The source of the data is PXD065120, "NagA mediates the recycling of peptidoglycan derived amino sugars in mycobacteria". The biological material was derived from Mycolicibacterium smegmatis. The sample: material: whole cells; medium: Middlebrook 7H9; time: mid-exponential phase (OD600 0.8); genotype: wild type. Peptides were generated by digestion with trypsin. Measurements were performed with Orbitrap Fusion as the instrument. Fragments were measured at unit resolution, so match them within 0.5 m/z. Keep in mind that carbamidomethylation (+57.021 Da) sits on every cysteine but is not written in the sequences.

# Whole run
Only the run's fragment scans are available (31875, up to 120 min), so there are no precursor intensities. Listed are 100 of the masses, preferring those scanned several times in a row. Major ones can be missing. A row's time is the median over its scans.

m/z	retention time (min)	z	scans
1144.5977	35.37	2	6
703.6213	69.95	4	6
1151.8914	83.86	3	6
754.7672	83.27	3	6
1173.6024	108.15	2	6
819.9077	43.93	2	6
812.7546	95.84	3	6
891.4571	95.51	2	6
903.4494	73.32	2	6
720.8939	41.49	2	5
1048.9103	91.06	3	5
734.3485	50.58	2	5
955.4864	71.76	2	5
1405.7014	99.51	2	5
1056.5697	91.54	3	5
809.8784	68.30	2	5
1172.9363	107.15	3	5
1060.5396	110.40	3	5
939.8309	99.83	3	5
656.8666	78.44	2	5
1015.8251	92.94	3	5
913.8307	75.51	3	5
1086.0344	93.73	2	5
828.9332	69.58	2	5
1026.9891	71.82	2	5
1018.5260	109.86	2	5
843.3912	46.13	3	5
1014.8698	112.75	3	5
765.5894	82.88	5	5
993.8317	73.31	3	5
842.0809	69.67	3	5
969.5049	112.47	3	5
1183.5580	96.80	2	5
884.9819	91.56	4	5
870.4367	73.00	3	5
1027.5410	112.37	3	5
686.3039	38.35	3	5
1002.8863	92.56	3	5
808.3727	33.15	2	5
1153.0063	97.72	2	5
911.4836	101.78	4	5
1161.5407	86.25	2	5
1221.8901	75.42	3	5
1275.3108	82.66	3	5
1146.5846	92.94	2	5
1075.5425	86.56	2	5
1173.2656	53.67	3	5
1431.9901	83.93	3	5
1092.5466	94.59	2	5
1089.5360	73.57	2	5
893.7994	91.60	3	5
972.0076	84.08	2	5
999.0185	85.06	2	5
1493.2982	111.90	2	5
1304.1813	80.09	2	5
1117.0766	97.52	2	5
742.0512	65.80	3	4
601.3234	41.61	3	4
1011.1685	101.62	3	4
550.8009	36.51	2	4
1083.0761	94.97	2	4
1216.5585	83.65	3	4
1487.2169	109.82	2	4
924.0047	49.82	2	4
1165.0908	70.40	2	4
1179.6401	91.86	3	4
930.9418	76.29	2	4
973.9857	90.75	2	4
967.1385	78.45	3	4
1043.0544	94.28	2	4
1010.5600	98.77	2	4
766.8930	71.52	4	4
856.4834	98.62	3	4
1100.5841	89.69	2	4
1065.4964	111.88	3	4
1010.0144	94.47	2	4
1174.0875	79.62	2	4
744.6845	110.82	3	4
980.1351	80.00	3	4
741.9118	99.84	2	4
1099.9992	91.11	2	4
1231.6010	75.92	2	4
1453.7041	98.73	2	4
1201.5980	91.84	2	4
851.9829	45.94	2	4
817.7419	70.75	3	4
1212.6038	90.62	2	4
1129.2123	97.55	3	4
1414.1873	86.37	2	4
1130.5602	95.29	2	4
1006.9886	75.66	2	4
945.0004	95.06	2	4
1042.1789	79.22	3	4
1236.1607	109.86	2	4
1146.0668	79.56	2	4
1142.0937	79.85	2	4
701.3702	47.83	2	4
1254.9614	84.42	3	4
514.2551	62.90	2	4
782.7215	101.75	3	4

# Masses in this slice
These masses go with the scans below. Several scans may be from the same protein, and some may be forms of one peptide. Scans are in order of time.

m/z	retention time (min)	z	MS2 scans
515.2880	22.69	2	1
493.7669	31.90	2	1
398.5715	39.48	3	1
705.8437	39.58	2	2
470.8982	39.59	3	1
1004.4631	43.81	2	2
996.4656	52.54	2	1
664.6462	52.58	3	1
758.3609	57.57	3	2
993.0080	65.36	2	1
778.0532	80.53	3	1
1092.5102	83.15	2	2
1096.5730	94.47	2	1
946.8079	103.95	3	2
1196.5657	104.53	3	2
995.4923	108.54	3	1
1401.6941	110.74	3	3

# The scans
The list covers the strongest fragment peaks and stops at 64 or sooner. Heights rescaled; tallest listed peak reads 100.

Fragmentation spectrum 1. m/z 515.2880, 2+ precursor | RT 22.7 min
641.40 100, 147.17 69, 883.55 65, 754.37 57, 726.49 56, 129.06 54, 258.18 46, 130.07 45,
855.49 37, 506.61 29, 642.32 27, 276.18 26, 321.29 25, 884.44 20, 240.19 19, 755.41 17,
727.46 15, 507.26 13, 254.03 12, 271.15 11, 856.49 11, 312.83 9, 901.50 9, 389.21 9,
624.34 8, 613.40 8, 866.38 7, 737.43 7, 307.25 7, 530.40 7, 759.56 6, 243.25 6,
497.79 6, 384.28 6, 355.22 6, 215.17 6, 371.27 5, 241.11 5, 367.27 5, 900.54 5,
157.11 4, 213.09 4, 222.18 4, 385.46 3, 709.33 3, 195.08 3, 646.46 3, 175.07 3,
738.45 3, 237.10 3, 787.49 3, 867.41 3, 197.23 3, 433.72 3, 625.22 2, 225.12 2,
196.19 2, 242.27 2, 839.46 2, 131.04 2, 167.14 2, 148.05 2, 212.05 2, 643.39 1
Proposed sequence: NRIEQLEK [very strong, 99%]
From: Peptide chain release factor 2 (prfB, A0QU58)
Ion assignments:
mz,ion
147.17,y_1
276.18,y_2
389.21,y_3
646.46,y_5
759.56,y_6
271.15,b_2
384.28,b_3
641.40,b_5
321.29,b_5++
754.37,b_6
883.55,b_7
129.06,y_1-H2O
258.18,y_2-H2O
254.03,b_2-NH3
367.27,b_3-NH3
624.34,b_5-NH3
737.43,b_6-NH3
866.38,b_7-NH3
243.25,a_2
613.40,a_5
506.61,precursor-H2O++
507.26,precursor-NH3++
625.22,b_5-NH3 M+1
642.32,b_5 M+1
738.45,b_6-NH3 M+1
755.41,b_6 M+1
867.41,b_7-NH3 M+1
884.44,b_7 M+1

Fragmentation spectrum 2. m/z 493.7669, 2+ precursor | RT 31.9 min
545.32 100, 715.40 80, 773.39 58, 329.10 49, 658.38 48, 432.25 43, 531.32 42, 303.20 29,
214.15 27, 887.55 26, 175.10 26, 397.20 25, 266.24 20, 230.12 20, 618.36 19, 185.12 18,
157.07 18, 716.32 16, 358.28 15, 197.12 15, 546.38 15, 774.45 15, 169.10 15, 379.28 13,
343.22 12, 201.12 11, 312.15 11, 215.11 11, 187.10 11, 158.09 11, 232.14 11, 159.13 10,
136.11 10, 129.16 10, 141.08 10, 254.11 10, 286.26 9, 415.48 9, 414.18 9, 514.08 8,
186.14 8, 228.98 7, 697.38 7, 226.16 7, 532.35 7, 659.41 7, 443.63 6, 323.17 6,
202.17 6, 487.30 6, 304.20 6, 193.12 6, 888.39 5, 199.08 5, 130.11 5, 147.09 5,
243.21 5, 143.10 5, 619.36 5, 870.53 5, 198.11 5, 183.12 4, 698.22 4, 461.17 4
Proposed sequence: VNDIIEAGR [very strong, 99%]
From: Hydrolase of the alpha/beta superfamily protein (MSMEG_6597, A0R6M1)
Ion assignments:
mz,ion
175.10,y_1
232.14,y_2
303.20,y_3
432.25,y_4
545.32,y_5
658.38,y_6
773.39,y_7
887.55,y_8
214.15,b_2
329.10,b_3
157.07,y_1-H2O
286.26,y_3-NH3
414.18,y_4-H2O
870.53,y_8-NH3
197.12,b_2-NH3
312.15,b_3-NH3
546.38,y_5 M+1
659.41,y_6 M+1
774.45,y_7 M+1
888.39,y_8 M+1

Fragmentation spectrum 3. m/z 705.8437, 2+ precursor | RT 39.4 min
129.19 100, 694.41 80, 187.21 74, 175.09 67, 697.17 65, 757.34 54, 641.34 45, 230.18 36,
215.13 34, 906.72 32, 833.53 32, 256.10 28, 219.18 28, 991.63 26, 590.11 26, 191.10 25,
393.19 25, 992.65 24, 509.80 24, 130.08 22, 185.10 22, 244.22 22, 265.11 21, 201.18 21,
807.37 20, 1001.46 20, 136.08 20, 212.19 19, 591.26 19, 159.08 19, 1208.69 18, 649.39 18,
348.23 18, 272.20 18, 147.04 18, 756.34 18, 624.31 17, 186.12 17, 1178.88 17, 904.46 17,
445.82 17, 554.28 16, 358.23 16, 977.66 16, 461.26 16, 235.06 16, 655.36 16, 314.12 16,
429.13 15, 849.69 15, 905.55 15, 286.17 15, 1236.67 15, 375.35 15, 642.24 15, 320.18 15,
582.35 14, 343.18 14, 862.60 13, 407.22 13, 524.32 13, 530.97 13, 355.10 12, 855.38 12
Proposed sequence: TKYFDDYFRR [very strong, 99%]
From: Putative S-adenosyl-L-methionine-dependent methyltransferase MSMEG_0614/MSMEI_0598 (MSMEG_0614, A0QQ37)
Ion assignments:
mz,ion
175.09,y_1
641.34,y_4
756.34,y_5
509.80,y_7++
230.18,b_2
393.19,b_3
1236.67,b_9
314.12,y_2-NH3
461.26,y_3-NH3
624.31,y_4-NH3
1001.46,y_7-NH3
212.19,b_2-H2O
655.36,b_5 or y_9++
697.17,precursor-H2O++
136.08,imm Y
642.24,y_4 M+1

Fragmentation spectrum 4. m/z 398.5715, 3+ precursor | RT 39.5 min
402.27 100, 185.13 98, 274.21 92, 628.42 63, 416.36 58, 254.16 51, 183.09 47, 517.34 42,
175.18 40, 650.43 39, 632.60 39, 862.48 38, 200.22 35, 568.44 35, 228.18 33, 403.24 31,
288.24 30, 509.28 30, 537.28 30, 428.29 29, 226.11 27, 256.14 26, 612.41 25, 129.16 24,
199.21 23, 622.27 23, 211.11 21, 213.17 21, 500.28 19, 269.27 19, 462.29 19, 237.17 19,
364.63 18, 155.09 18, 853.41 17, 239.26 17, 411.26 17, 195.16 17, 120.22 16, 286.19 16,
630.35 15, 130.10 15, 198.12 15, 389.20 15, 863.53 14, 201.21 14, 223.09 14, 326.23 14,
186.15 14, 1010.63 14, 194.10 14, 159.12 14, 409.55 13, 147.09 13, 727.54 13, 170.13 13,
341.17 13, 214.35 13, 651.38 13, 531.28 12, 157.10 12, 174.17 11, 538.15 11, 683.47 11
Proposed sequence: LNIPQPDLRK [strong, 90%]
From: ESX-1 secretion-associated protein EspG1 (espG1, A0QNI7)
Ion assignments:
mz,ion
147.09,y_1
416.36,y_3
531.28,y_4
628.42,y_5
853.41,y_7
228.18,b_2
341.17,b_3
129.16,y_1-H2O
286.19,y_2-NH3
211.11,b_2-NH3
200.22,a_2

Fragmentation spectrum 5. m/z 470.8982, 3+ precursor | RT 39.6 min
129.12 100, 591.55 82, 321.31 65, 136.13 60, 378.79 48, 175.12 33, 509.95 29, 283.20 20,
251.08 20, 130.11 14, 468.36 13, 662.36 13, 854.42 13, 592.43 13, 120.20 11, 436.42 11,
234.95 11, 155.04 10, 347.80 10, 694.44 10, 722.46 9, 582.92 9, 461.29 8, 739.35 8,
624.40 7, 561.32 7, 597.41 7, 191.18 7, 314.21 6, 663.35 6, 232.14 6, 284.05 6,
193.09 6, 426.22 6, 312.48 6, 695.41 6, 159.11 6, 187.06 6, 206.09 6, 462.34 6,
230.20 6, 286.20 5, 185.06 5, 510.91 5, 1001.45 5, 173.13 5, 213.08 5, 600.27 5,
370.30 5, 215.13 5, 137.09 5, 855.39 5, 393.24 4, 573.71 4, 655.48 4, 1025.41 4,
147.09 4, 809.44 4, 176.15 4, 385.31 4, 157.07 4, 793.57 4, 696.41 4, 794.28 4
Same neutral mass as scan 3, at another charge and at about the same time. Recurring here: scan 3's b_2, b_3, y_1 and y_7++.
Proposed sequence: TKYFDDYFRR [very strong, 99%]
From: Putative S-adenosyl-L-methionine-dependent methyltransferase MSMEG_0614/MSMEI_0598 (MSMEG_0614, A0QQ37)
Ion assignments:
mz,ion
175.12,y_1
321.31,y_4++
378.79,y_5++
436.42,y_6++
509.95,y_7++
591.55,y_8++
230.20,b_2
393.24,b_3
314.21,y_2-NH3
461.29,y_3-NH3
854.42,y_6-NH3
213.08,b_2-NH3
120.20,imm F
136.13,imm Y
855.39,y_6-NH3 M+1

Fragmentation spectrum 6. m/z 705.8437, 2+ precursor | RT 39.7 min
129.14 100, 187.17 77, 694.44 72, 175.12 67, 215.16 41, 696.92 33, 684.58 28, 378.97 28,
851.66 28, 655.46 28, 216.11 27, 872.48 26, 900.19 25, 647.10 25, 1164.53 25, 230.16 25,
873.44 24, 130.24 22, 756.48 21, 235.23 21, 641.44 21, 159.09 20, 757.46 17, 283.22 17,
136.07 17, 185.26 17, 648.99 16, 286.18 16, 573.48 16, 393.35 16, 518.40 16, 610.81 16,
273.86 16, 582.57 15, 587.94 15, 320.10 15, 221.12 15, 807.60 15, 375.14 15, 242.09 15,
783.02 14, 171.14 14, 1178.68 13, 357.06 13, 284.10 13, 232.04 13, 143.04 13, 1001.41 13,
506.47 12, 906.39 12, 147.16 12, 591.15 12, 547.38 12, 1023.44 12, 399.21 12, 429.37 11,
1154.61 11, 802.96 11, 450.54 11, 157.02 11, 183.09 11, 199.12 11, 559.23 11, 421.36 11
The same precursor as scan 3 and at about the same time. Recurring here: scan 3's b_2, b_3, y_1, y_4 and y_5.
Proposed sequence: TKYFDDYFRR [strong, 95%]
From: Putative S-adenosyl-L-methionine-dependent methyltransferase MSMEG_0614/MSMEI_0598 (MSMEG_0614, A0QQ37)
Ion assignments:
mz,ion
175.12,y_1
641.44,y_4
756.48,y_5
378.97,y_5++
230.16,b_2
393.35,b_3
375.14,b_3-H2O
655.46,b_5 or y_9++
696.92,precursor-H2O++
136.07,imm Y

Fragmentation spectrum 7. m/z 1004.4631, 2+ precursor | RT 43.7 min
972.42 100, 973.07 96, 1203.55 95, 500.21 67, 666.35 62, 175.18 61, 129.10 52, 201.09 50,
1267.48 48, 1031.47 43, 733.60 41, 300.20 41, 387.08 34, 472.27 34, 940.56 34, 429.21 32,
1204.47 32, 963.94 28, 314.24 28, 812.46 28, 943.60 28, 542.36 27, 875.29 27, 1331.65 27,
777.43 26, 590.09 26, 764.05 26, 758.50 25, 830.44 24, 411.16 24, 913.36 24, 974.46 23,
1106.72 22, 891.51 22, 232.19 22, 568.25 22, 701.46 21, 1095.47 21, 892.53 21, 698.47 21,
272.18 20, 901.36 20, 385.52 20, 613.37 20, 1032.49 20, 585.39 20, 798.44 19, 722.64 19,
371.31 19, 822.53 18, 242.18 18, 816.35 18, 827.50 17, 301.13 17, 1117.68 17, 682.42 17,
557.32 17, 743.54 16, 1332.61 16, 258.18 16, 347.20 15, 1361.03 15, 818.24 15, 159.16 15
Proposed sequence: AELDALKGDGGSSWGNQM[+15.9949]R [very strong, 99%]
From: Peptide chain release factor 2 (prfB, A0QU58)
Ion assignments:
mz,ion
175.18,y_1
1095.47,y_10
1267.48,y_12
698.47,y_13++
201.09,b_2
314.24,b_3
429.21,b_4
500.21,b_5
613.37,b_6
798.44,b_8
913.36,b_9
411.16,b_4-H2O
472.27,a_5
585.39,a_6
159.16,imm W

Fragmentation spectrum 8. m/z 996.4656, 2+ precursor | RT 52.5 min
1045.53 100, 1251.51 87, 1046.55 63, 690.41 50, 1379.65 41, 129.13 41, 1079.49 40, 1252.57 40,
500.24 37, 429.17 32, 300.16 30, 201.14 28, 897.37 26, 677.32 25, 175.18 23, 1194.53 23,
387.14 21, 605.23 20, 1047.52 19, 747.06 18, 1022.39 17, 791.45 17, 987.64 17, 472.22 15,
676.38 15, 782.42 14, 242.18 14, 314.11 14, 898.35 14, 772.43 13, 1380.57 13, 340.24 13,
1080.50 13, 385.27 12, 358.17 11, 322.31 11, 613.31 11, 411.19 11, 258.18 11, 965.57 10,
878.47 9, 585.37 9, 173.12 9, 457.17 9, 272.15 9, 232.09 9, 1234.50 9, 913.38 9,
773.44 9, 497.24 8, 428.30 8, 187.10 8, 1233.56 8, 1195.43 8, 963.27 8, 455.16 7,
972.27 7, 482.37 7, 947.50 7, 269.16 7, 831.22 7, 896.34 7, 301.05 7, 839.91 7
Relative to scan 7, this peptide measures about 16.00 Da lighter. Recurring here: that scan's b_2, b_3, b_4, b_5, b_6, b_9 and y_1. Moved by the same mass, divided by the ion's charge: scan 7's y_10 to 1079.49, y_12 to 1251.51, y_13++ to 690.41.
Proposed sequence: AELDALKGDGGSSWGNQMR [very strong, 99%]
From: Peptide chain release factor 2 (prfB, A0QU58)
Ion assignments:
mz,ion
175.18,y_1
605.23,y_5
791.45,y_6
878.47,y_7
965.57,y_8
1022.39,y_9
1079.49,y_10
1194.53,y_11
1251.51,y_12
1379.65,y_13
690.41,y_13++
747.06,y_14++
782.42,y_15++
839.91,y_16++
201.14,b_2
314.11,b_3
429.17,b_4
500.24,b_5
613.31,b_6
913.38,b_9
947.50,y_8-H2O
1233.56,y_12-H2O
1234.50,y_12-NH3
411.19,b_4-H2O
482.37,b_5-H2O
173.12,a_2
472.22,a_5
585.37,a_6
987.64,precursor-H2O++
1080.50,y_10 M+1
1195.43,y_11 M+1
1252.57,y_12 M+1
1380.57,y_13 M+1

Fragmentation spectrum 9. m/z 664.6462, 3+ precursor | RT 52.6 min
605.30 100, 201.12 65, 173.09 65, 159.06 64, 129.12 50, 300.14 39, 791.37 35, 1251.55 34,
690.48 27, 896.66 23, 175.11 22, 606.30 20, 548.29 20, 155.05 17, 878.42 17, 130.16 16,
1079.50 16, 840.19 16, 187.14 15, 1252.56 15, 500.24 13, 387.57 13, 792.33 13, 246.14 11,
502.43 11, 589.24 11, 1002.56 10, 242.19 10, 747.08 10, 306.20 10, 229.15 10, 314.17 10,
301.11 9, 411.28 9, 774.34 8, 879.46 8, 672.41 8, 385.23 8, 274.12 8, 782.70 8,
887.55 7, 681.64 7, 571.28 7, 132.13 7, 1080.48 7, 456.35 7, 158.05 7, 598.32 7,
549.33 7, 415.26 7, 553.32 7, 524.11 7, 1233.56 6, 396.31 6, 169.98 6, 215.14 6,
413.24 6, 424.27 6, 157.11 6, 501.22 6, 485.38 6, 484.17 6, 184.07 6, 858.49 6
Same neutral mass as scan 8, in a different charge state and at about the same time. The peaks in common include that scan's y_5, y_6, y_7, y_10, y_12, y_13++, y_14++ and y_16++.
Proposed sequence: AELDALKGDGGSSWGNQMR [very strong, 99%]
From: Peptide chain release factor 2 (prfB, A0QU58)
Ion assignments:
mz,ion
175.11,y_1
306.20,y_2
548.29,y_4
605.30,y_5
791.37,y_6
396.31,y_6++
878.42,y_7
1079.50,y_10
1251.55,y_12
690.48,y_13++
747.08,y_14++
840.19,y_16++
896.66,y_17++
201.12,b_2
314.17,b_3
215.14,b_4++
500.24,b_5
157.11,y_1-H2O
774.34,y_6-NH3
1233.56,y_12-H2O
887.55,y_17-H2O++
411.28,b_4-H2O
173.09,a_2
589.24,y_11-NH3++ or y_11-H2O++
159.06,imm W
501.22,b_5 M+1
549.33,y_4 M+1
606.30,y_5 M+1
792.33,y_6 M+1
879.46,y_7 M+1
1080.48,y_10 M+1
1252.56,y_12 M+1

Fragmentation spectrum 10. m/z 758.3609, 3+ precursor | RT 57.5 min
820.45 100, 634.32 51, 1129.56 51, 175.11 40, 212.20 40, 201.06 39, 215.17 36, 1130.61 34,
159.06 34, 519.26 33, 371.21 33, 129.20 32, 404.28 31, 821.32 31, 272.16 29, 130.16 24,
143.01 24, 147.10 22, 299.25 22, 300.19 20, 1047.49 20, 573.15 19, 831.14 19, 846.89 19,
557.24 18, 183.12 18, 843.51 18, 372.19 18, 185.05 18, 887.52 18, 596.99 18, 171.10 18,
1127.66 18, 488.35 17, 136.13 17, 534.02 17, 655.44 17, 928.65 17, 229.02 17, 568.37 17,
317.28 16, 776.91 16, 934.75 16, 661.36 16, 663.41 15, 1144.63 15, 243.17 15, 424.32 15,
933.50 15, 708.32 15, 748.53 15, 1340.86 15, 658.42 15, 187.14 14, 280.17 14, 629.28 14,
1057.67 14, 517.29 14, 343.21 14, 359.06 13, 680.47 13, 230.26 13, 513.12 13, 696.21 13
Proposed sequence: IEQLEKDASDPNLWDDQTR [very strong, 99%]
From: Peptide chain release factor 2 (prfB, A0QU58)
Ion assignments:
mz,ion
175.11,y_1
404.28,y_3
519.26,y_4
634.32,y_5
933.50,y_7
1047.49,y_8
1144.63,y_9
573.15,y_9++
831.14,y_14++
243.17,b_2
371.21,b_3
1129.56,b_10
215.17,a_2
343.21,a_3
820.45,y_6 or b_14++
159.06,imm W
1130.61,b_10 M+1

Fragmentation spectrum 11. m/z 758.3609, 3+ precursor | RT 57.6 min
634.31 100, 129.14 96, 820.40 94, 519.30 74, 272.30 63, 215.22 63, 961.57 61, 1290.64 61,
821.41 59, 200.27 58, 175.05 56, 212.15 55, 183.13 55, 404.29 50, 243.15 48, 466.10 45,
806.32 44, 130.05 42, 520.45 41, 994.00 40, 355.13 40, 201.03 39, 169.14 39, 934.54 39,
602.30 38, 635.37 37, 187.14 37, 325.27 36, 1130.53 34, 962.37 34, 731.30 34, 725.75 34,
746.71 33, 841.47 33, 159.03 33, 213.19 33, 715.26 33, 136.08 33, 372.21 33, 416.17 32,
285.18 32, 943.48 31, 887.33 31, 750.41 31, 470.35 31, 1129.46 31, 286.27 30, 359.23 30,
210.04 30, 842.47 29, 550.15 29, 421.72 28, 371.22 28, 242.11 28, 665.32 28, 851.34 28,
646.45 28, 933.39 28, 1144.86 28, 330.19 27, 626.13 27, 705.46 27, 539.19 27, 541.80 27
The same precursor as scan 10 and at about the same time. Recurring here: scan 10's b_2, b_3, y_1, y_3, y_4, y_5 and y_7.
Proposed sequence: IEQLEKDASDPNLWDDQTR [very strong, 99%]
From: Peptide chain release factor 2 (prfB, A0QU58)
Ion assignments:
mz,ion
175.05,y_1
404.29,y_3
519.30,y_4
634.31,y_5
820.40,y_6
933.39,y_7
243.15,b_2
371.22,b_3
215.22,a_2
159.03,imm W
635.37,y_5 M+1
821.41,y_6 M+1

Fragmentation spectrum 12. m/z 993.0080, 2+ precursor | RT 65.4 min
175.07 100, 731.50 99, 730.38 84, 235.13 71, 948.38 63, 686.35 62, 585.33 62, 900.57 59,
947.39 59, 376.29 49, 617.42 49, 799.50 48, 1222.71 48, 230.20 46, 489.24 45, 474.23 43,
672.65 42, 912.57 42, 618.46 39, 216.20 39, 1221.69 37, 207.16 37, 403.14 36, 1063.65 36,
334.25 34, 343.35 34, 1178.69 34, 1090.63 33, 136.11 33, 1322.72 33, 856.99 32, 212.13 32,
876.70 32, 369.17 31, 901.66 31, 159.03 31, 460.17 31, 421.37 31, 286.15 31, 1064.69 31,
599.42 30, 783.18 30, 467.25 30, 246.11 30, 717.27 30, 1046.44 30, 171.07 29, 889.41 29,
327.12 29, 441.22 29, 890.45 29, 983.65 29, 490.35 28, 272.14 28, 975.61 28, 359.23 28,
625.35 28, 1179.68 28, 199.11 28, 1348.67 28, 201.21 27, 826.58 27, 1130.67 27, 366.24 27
Proposed sequence: SFVSLEGSEHLLTGPGQAR [very strong, 99%]
From: Hydrolase of the alpha/beta superfamily protein (MSMEG_6597, A0R6M1)
Ion assignments:
mz,ion
175.07,y_1
246.11,y_2
585.33,y_6
686.35,y_7
799.50,y_8
912.57,y_9
1178.69,y_11
1322.72,y_13
783.18,y_15++
826.58,y_16++
235.13,b_2
334.25,b_3
421.37,b_4
207.16,a_2
1179.68,y_11 M+1

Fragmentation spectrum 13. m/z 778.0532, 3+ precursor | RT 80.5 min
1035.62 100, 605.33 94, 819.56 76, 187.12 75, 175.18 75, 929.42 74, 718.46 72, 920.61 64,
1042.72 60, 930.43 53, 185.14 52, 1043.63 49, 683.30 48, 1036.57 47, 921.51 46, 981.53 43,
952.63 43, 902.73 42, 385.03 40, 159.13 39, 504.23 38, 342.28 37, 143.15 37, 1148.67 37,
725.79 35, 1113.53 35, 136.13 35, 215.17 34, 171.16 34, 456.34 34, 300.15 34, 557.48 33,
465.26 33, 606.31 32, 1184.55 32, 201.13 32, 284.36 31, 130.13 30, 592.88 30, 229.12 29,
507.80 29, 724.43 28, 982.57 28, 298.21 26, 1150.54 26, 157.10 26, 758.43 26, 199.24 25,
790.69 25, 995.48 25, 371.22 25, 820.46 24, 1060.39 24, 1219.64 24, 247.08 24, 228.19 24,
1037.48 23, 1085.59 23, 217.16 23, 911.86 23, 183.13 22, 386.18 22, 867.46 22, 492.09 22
Proposed sequence: MDPDRQADIAALDTTLTTVER [very strong, 99%]
From: Peptide chain release factor 2 (prfB, A0QU58)
Ion assignments:
mz,ion
175.18,y_1
504.23,y_4
605.33,y_5
718.46,y_6
819.56,y_7
920.61,y_8
1035.62,y_9
1148.67,y_10
1219.64,y_11
995.48,y_18++
247.08,b_2
929.42,b_8
465.26,b_8++
1113.53,b_10
557.48,b_10++
1184.55,b_11
592.88,b_11++
157.10,y_1-H2O
229.12,b_2-H2O
1085.59,a_10
606.31,y_5 M+1
820.46,y_7 M+1
921.51,y_8 M+1
930.43,b_8 M+1
1036.57,y_9 M+1

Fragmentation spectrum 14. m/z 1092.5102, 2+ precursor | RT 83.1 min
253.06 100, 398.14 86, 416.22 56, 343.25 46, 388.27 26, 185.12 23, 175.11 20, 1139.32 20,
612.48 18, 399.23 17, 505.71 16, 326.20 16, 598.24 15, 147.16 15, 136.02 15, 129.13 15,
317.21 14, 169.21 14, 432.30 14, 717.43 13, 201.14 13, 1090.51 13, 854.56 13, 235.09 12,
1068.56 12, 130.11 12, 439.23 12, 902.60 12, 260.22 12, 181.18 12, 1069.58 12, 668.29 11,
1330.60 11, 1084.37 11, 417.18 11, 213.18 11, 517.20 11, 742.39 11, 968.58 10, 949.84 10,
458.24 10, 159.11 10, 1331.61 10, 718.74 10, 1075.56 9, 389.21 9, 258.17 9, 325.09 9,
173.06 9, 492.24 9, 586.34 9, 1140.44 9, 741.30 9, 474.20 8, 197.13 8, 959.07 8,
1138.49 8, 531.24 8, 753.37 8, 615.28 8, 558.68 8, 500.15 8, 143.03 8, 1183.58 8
Proposed sequence: HDYPVEIFDTSYAEEAGIK [very strong, 99%]
From: Peptide chain release factor 2 (prfB, A0QU58)
Ion assignments:
mz,ion
147.16,y_1
260.22,y_2
317.21,y_3
388.27,y_4
517.20,y_5
717.43,y_7
1068.56,y_10
1183.58,y_11
1330.60,y_12
253.06,b_2
416.22,b_3
741.30,b_6
854.56,b_7
558.68,b_9++
129.13,y_1-H2O
500.15,y_5-NH3
235.09,b_2-H2O
398.14,b_3-H2O
136.02,imm Y
389.21,y_4 M+1
399.23,b_3-H2O M+1
417.18,b_3 M+1
1331.61,y_12 M+1

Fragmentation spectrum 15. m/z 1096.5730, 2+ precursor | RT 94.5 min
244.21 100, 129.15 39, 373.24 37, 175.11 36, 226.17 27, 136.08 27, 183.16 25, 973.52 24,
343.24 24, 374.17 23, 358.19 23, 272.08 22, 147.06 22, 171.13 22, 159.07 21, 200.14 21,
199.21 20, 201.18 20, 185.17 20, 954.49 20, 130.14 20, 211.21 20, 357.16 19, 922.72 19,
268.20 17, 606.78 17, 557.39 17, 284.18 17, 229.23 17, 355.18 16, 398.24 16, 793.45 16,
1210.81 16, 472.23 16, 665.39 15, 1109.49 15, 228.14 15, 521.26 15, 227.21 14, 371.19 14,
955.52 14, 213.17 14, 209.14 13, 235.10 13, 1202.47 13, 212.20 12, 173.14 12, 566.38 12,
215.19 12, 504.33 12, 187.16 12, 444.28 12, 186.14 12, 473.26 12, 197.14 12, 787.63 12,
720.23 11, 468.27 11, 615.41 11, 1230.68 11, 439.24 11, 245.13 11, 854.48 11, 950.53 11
Proposed sequence: AYRLPWADGTVVYELDVPK [very strong, 99%]
From: Putative S-adenosyl-L-methionine-dependent methyltransferase MSMEG_0614/MSMEI_0598 (MSMEG_0614, A0QQ37)
Ion assignments:
mz,ion
147.06,y_1
244.21,y_2
343.24,y_3
235.10,b_2
504.33,b_4
973.52,b_8
1230.68,b_11
129.15,y_1-H2O
226.17,y_2-H2O
373.24,b_3-H2O
787.63,b_6 or y_14-H2O++
136.08,imm Y
159.07,imm W

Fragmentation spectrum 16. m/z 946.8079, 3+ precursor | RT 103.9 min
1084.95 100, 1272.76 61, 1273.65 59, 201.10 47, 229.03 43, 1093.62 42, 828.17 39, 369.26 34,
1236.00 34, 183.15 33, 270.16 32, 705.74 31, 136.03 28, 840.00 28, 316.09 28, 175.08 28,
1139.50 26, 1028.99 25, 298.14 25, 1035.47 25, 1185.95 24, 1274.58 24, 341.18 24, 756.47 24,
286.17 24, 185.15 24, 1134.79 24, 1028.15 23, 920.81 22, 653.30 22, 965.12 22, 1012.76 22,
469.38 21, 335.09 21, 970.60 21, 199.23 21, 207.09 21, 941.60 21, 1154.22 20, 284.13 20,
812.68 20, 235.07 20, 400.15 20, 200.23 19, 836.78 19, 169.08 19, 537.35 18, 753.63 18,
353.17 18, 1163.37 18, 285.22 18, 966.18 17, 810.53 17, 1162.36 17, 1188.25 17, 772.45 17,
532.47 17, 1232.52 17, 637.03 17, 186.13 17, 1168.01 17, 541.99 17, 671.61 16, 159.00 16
Proposed sequence: DLSAQGVLDVYGNPHPEVAAMVDTLAR [strong, 90%]
From: ESX-1 secretion-associated protein EspG1 (espG1, A0QNI7)
Ion assignments:
mz,ion
175.08,y_1
1272.76,y_12
637.03,y_12++
705.74,y_13++
920.81,y_17++
970.60,y_18++
1028.15,y_19++
1084.95,y_20++
229.03,b_2
316.09,b_3
341.18,y_3-H2O
298.14,b_3-H2O
369.26,b_4-H2O
653.30,b_7-H2O
201.10,a_2
756.47,y_21+++ or a_8
136.03,imm Y
1273.65,y_12 M+1

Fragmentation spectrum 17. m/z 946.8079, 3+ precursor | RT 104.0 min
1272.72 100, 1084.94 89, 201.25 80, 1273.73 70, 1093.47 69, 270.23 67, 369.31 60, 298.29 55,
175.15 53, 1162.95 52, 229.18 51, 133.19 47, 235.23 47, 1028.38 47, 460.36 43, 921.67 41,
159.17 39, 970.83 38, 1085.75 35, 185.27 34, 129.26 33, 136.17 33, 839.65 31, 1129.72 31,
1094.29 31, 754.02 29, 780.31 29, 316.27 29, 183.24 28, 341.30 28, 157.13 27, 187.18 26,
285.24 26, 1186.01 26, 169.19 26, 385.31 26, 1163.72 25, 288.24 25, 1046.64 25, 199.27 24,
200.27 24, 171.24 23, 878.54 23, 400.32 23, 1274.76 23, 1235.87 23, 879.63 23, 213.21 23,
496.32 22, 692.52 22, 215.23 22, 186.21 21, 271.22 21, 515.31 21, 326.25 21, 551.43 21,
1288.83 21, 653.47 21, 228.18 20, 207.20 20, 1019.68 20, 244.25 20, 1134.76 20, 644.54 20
Same precursor as scan 16 and at about the same time. The peaks in common include that scan's b_2, b_3, y_1, y_12, y_18++, y_19++ and y_20++.
Proposed sequence: DLSAQGVLDVYGNPHPEVAAMVDTLAR [very strong, 99%]
From: ESX-1 secretion-associated protein EspG1 (espG1, A0QNI7)
Ion assignments:
mz,ion
175.15,y_1
460.36,y_4
1046.64,y_10
1272.72,y_12
754.02,y_14++
839.65,y_16++
970.83,y_18++
1028.38,y_19++
1084.94,y_20++
1162.95,y_22++
229.18,b_2
316.27,b_3
515.31,b_5
157.13,y_1-H2O
228.18,y_2-H2O
341.30,y_3-H2O
298.29,b_3-H2O
369.31,b_4-H2O
653.47,b_7-H2O
201.25,a_2
288.24,a_3 or y_5++
136.17,imm Y
1273.73,y_12 M+1

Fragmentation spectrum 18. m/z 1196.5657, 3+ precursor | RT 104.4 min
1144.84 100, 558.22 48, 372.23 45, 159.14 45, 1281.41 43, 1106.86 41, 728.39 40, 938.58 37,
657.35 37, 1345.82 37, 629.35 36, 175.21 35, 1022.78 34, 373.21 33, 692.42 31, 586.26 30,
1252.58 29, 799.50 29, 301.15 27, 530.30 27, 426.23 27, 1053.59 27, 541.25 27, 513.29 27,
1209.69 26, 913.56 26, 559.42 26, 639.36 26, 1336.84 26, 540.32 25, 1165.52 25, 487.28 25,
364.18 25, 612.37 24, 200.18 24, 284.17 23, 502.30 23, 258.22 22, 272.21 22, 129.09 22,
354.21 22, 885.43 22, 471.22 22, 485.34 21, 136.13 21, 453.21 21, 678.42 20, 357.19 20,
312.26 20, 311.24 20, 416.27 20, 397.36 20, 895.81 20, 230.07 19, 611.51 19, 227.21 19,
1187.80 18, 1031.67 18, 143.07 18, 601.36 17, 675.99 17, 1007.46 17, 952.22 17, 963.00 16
Proposed sequence: AAGGDWVAAVEGTDPEHPLQTEFGVDFVNFQGAR [very strong, 99%]
From: Putative S-adenosyl-L-methionine-dependent methyltransferase MSMEG_0614/MSMEI_0598 (MSMEG_0614, A0QQ37)
Ion assignments:
mz,ion
175.21,y_1
692.42,y_6
938.58,y_8
1053.59,y_9
1209.69,y_11
963.00,y_17++
1031.67,y_18++
1144.84,y_20++
1252.58,y_22++
1281.41,y_23++
1345.82,y_24++
143.07,b_2
200.18,b_3
372.23,b_5
558.22,b_6
657.35,b_7
728.39,b_8
799.50,b_9
1022.78,y_18-H2O++
1336.84,y_24-H2O++
354.21,b_5-H2O
540.32,b_6-H2O
639.36,b_7-H2O
530.30,a_6
629.35,a_7
159.14,imm W

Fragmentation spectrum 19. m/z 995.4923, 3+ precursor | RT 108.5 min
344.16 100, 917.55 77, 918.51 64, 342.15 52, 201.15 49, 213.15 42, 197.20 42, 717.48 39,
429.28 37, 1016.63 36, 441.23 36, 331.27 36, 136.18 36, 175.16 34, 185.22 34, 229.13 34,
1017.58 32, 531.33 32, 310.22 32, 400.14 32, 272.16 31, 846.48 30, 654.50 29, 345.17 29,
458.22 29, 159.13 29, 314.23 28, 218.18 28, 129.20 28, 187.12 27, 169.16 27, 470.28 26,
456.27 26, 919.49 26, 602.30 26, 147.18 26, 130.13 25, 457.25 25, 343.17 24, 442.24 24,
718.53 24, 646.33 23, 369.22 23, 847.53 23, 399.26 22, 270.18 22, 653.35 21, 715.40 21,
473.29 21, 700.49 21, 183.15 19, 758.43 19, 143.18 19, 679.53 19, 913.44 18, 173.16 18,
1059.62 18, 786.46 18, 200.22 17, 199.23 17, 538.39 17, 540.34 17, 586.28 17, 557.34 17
Proposed sequence: LDDLPVLYELAAEAGGPDEVAEADAELAK [very strong, 99%]
From: Peptide chain release factor 2 (prfB, A0QU58)
Ion assignments:
mz,ion
147.18,y_1
218.18,y_2
331.27,y_3
531.33,y_5
646.33,y_6
717.48,y_7
846.48,y_8
917.55,y_9
1016.63,y_10
679.53,y_13++
229.13,b_2
344.16,b_3
653.35,b_6
129.20,y_1-H2O
200.22,y_2-H2O
314.23,y_3-NH3
201.15,a_2
136.18,imm Y
718.53,y_7 M+1

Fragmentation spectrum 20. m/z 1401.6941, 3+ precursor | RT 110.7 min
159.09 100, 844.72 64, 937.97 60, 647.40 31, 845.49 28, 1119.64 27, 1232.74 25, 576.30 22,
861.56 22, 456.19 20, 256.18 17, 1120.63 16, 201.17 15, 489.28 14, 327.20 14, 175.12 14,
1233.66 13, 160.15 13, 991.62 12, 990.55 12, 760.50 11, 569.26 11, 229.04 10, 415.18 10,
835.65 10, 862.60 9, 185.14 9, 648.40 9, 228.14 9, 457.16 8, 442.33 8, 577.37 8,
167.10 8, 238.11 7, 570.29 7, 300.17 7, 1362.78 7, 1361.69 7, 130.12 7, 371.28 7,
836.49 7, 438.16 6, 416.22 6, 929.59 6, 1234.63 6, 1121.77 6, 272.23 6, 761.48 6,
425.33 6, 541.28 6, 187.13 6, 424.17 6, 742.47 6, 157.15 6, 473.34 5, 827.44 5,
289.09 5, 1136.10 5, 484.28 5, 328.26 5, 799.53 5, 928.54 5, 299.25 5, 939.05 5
Proposed sequence: FPRDAAPDDLVVHQQDIQAVLNALWSAGAEGIQMQDQR [weak, 50%]; or something unlisted [weak, 50%]
From: Conserved membrane protein (MSMEI_0029, I7FVD9), if the peptide is right
Ion assignments:
mz,ion
175.12,y_1
1232.74,y_11
937.97,y_17++
201.17,b_3++
991.62,b_27+++
157.15,y_1-H2O
569.26,b_5-H2O
159.09,imm W
1233.66,y_11 M+1

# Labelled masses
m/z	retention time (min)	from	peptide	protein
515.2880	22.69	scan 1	NRIEQLEK	prfB
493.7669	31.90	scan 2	VNDIIEAGR	Hydrolase of the alpha/beta superfamily protein (A0R6M1)
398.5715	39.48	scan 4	LNIPQPDLRK	espG1
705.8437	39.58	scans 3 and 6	TKYFDDYFRR	MSMEG_0614
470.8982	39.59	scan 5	TKYFDDYFRR	MSMEG_0614
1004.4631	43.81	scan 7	AELDALKGDGGSSWGNQM[+15.9949]R	prfB
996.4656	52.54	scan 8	AELDALKGDGGSSWGNQMR	prfB
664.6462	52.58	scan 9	AELDALKGDGGSSWGNQMR	prfB
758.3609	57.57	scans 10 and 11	IEQLEKDASDPNLWDDQTR	prfB
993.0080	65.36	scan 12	SFVSLEGSEHLLTGPGQAR	Hydrolase of the alpha/beta superfamily protein (A0R6M1)
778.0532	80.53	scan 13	MDPDRQADIAALDTTLTTVER	prfB
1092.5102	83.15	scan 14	HDYPVEIFDTSYAEEAGIK	prfB
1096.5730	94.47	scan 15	AYRLPWADGTVVYELDVPK	MSMEG_0614
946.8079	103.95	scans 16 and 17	DLSAQGVLDVYGNPHPEVAAMVDTLAR	espG1
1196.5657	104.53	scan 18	AAGGDWVAAVEGTDPEHPLQTEFGVDFVNFQGAR	MSMEG_0614
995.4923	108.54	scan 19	LDDLPVLYELAAEAGGPDEVAEADAELAK	prfB
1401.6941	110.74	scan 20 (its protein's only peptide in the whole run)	FPRDAAPDDLVVHQQDIQAVLNALWSAGAEGIQMQDQR (only a guess)	Conserved membrane protein (I7FVD9), if the peptide is right (rests on one peptide)

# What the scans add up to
- Scans 1, 7, 8, 9, 10, 11, 13, 14 and 19: 6 peptides of Peptide chain release factor 2 (prfB, A0QU58). These scans cover residues 1-21, 30-50, 75-103, 157-175 and 303-321 of its 368 residues.
- Scans 2 and 12: 2 peptides of Hydrolase of the alpha/beta superfamily protein (MSMEG_6597, A0R6M1). These scans cover residues 83-91 and 218-236 of its 253 residues.
- Scans 3, 5, 6, 15 and 18: 3 peptides of Putative S-adenosyl-L-methionine-dependent methyltransferase MSMEG_0614/MSMEI_0598 (MSMEG_0614, A0QQ37). These scans cover residues 47-90 and 110-128 of its 297 residues.
- Scans 4, 16 and 17: 2 peptides of ESX-1 secretion-associated protein EspG1 (espG1, A0QNI7). These scans cover residues 47-56 and 65-91 of its 282 residues.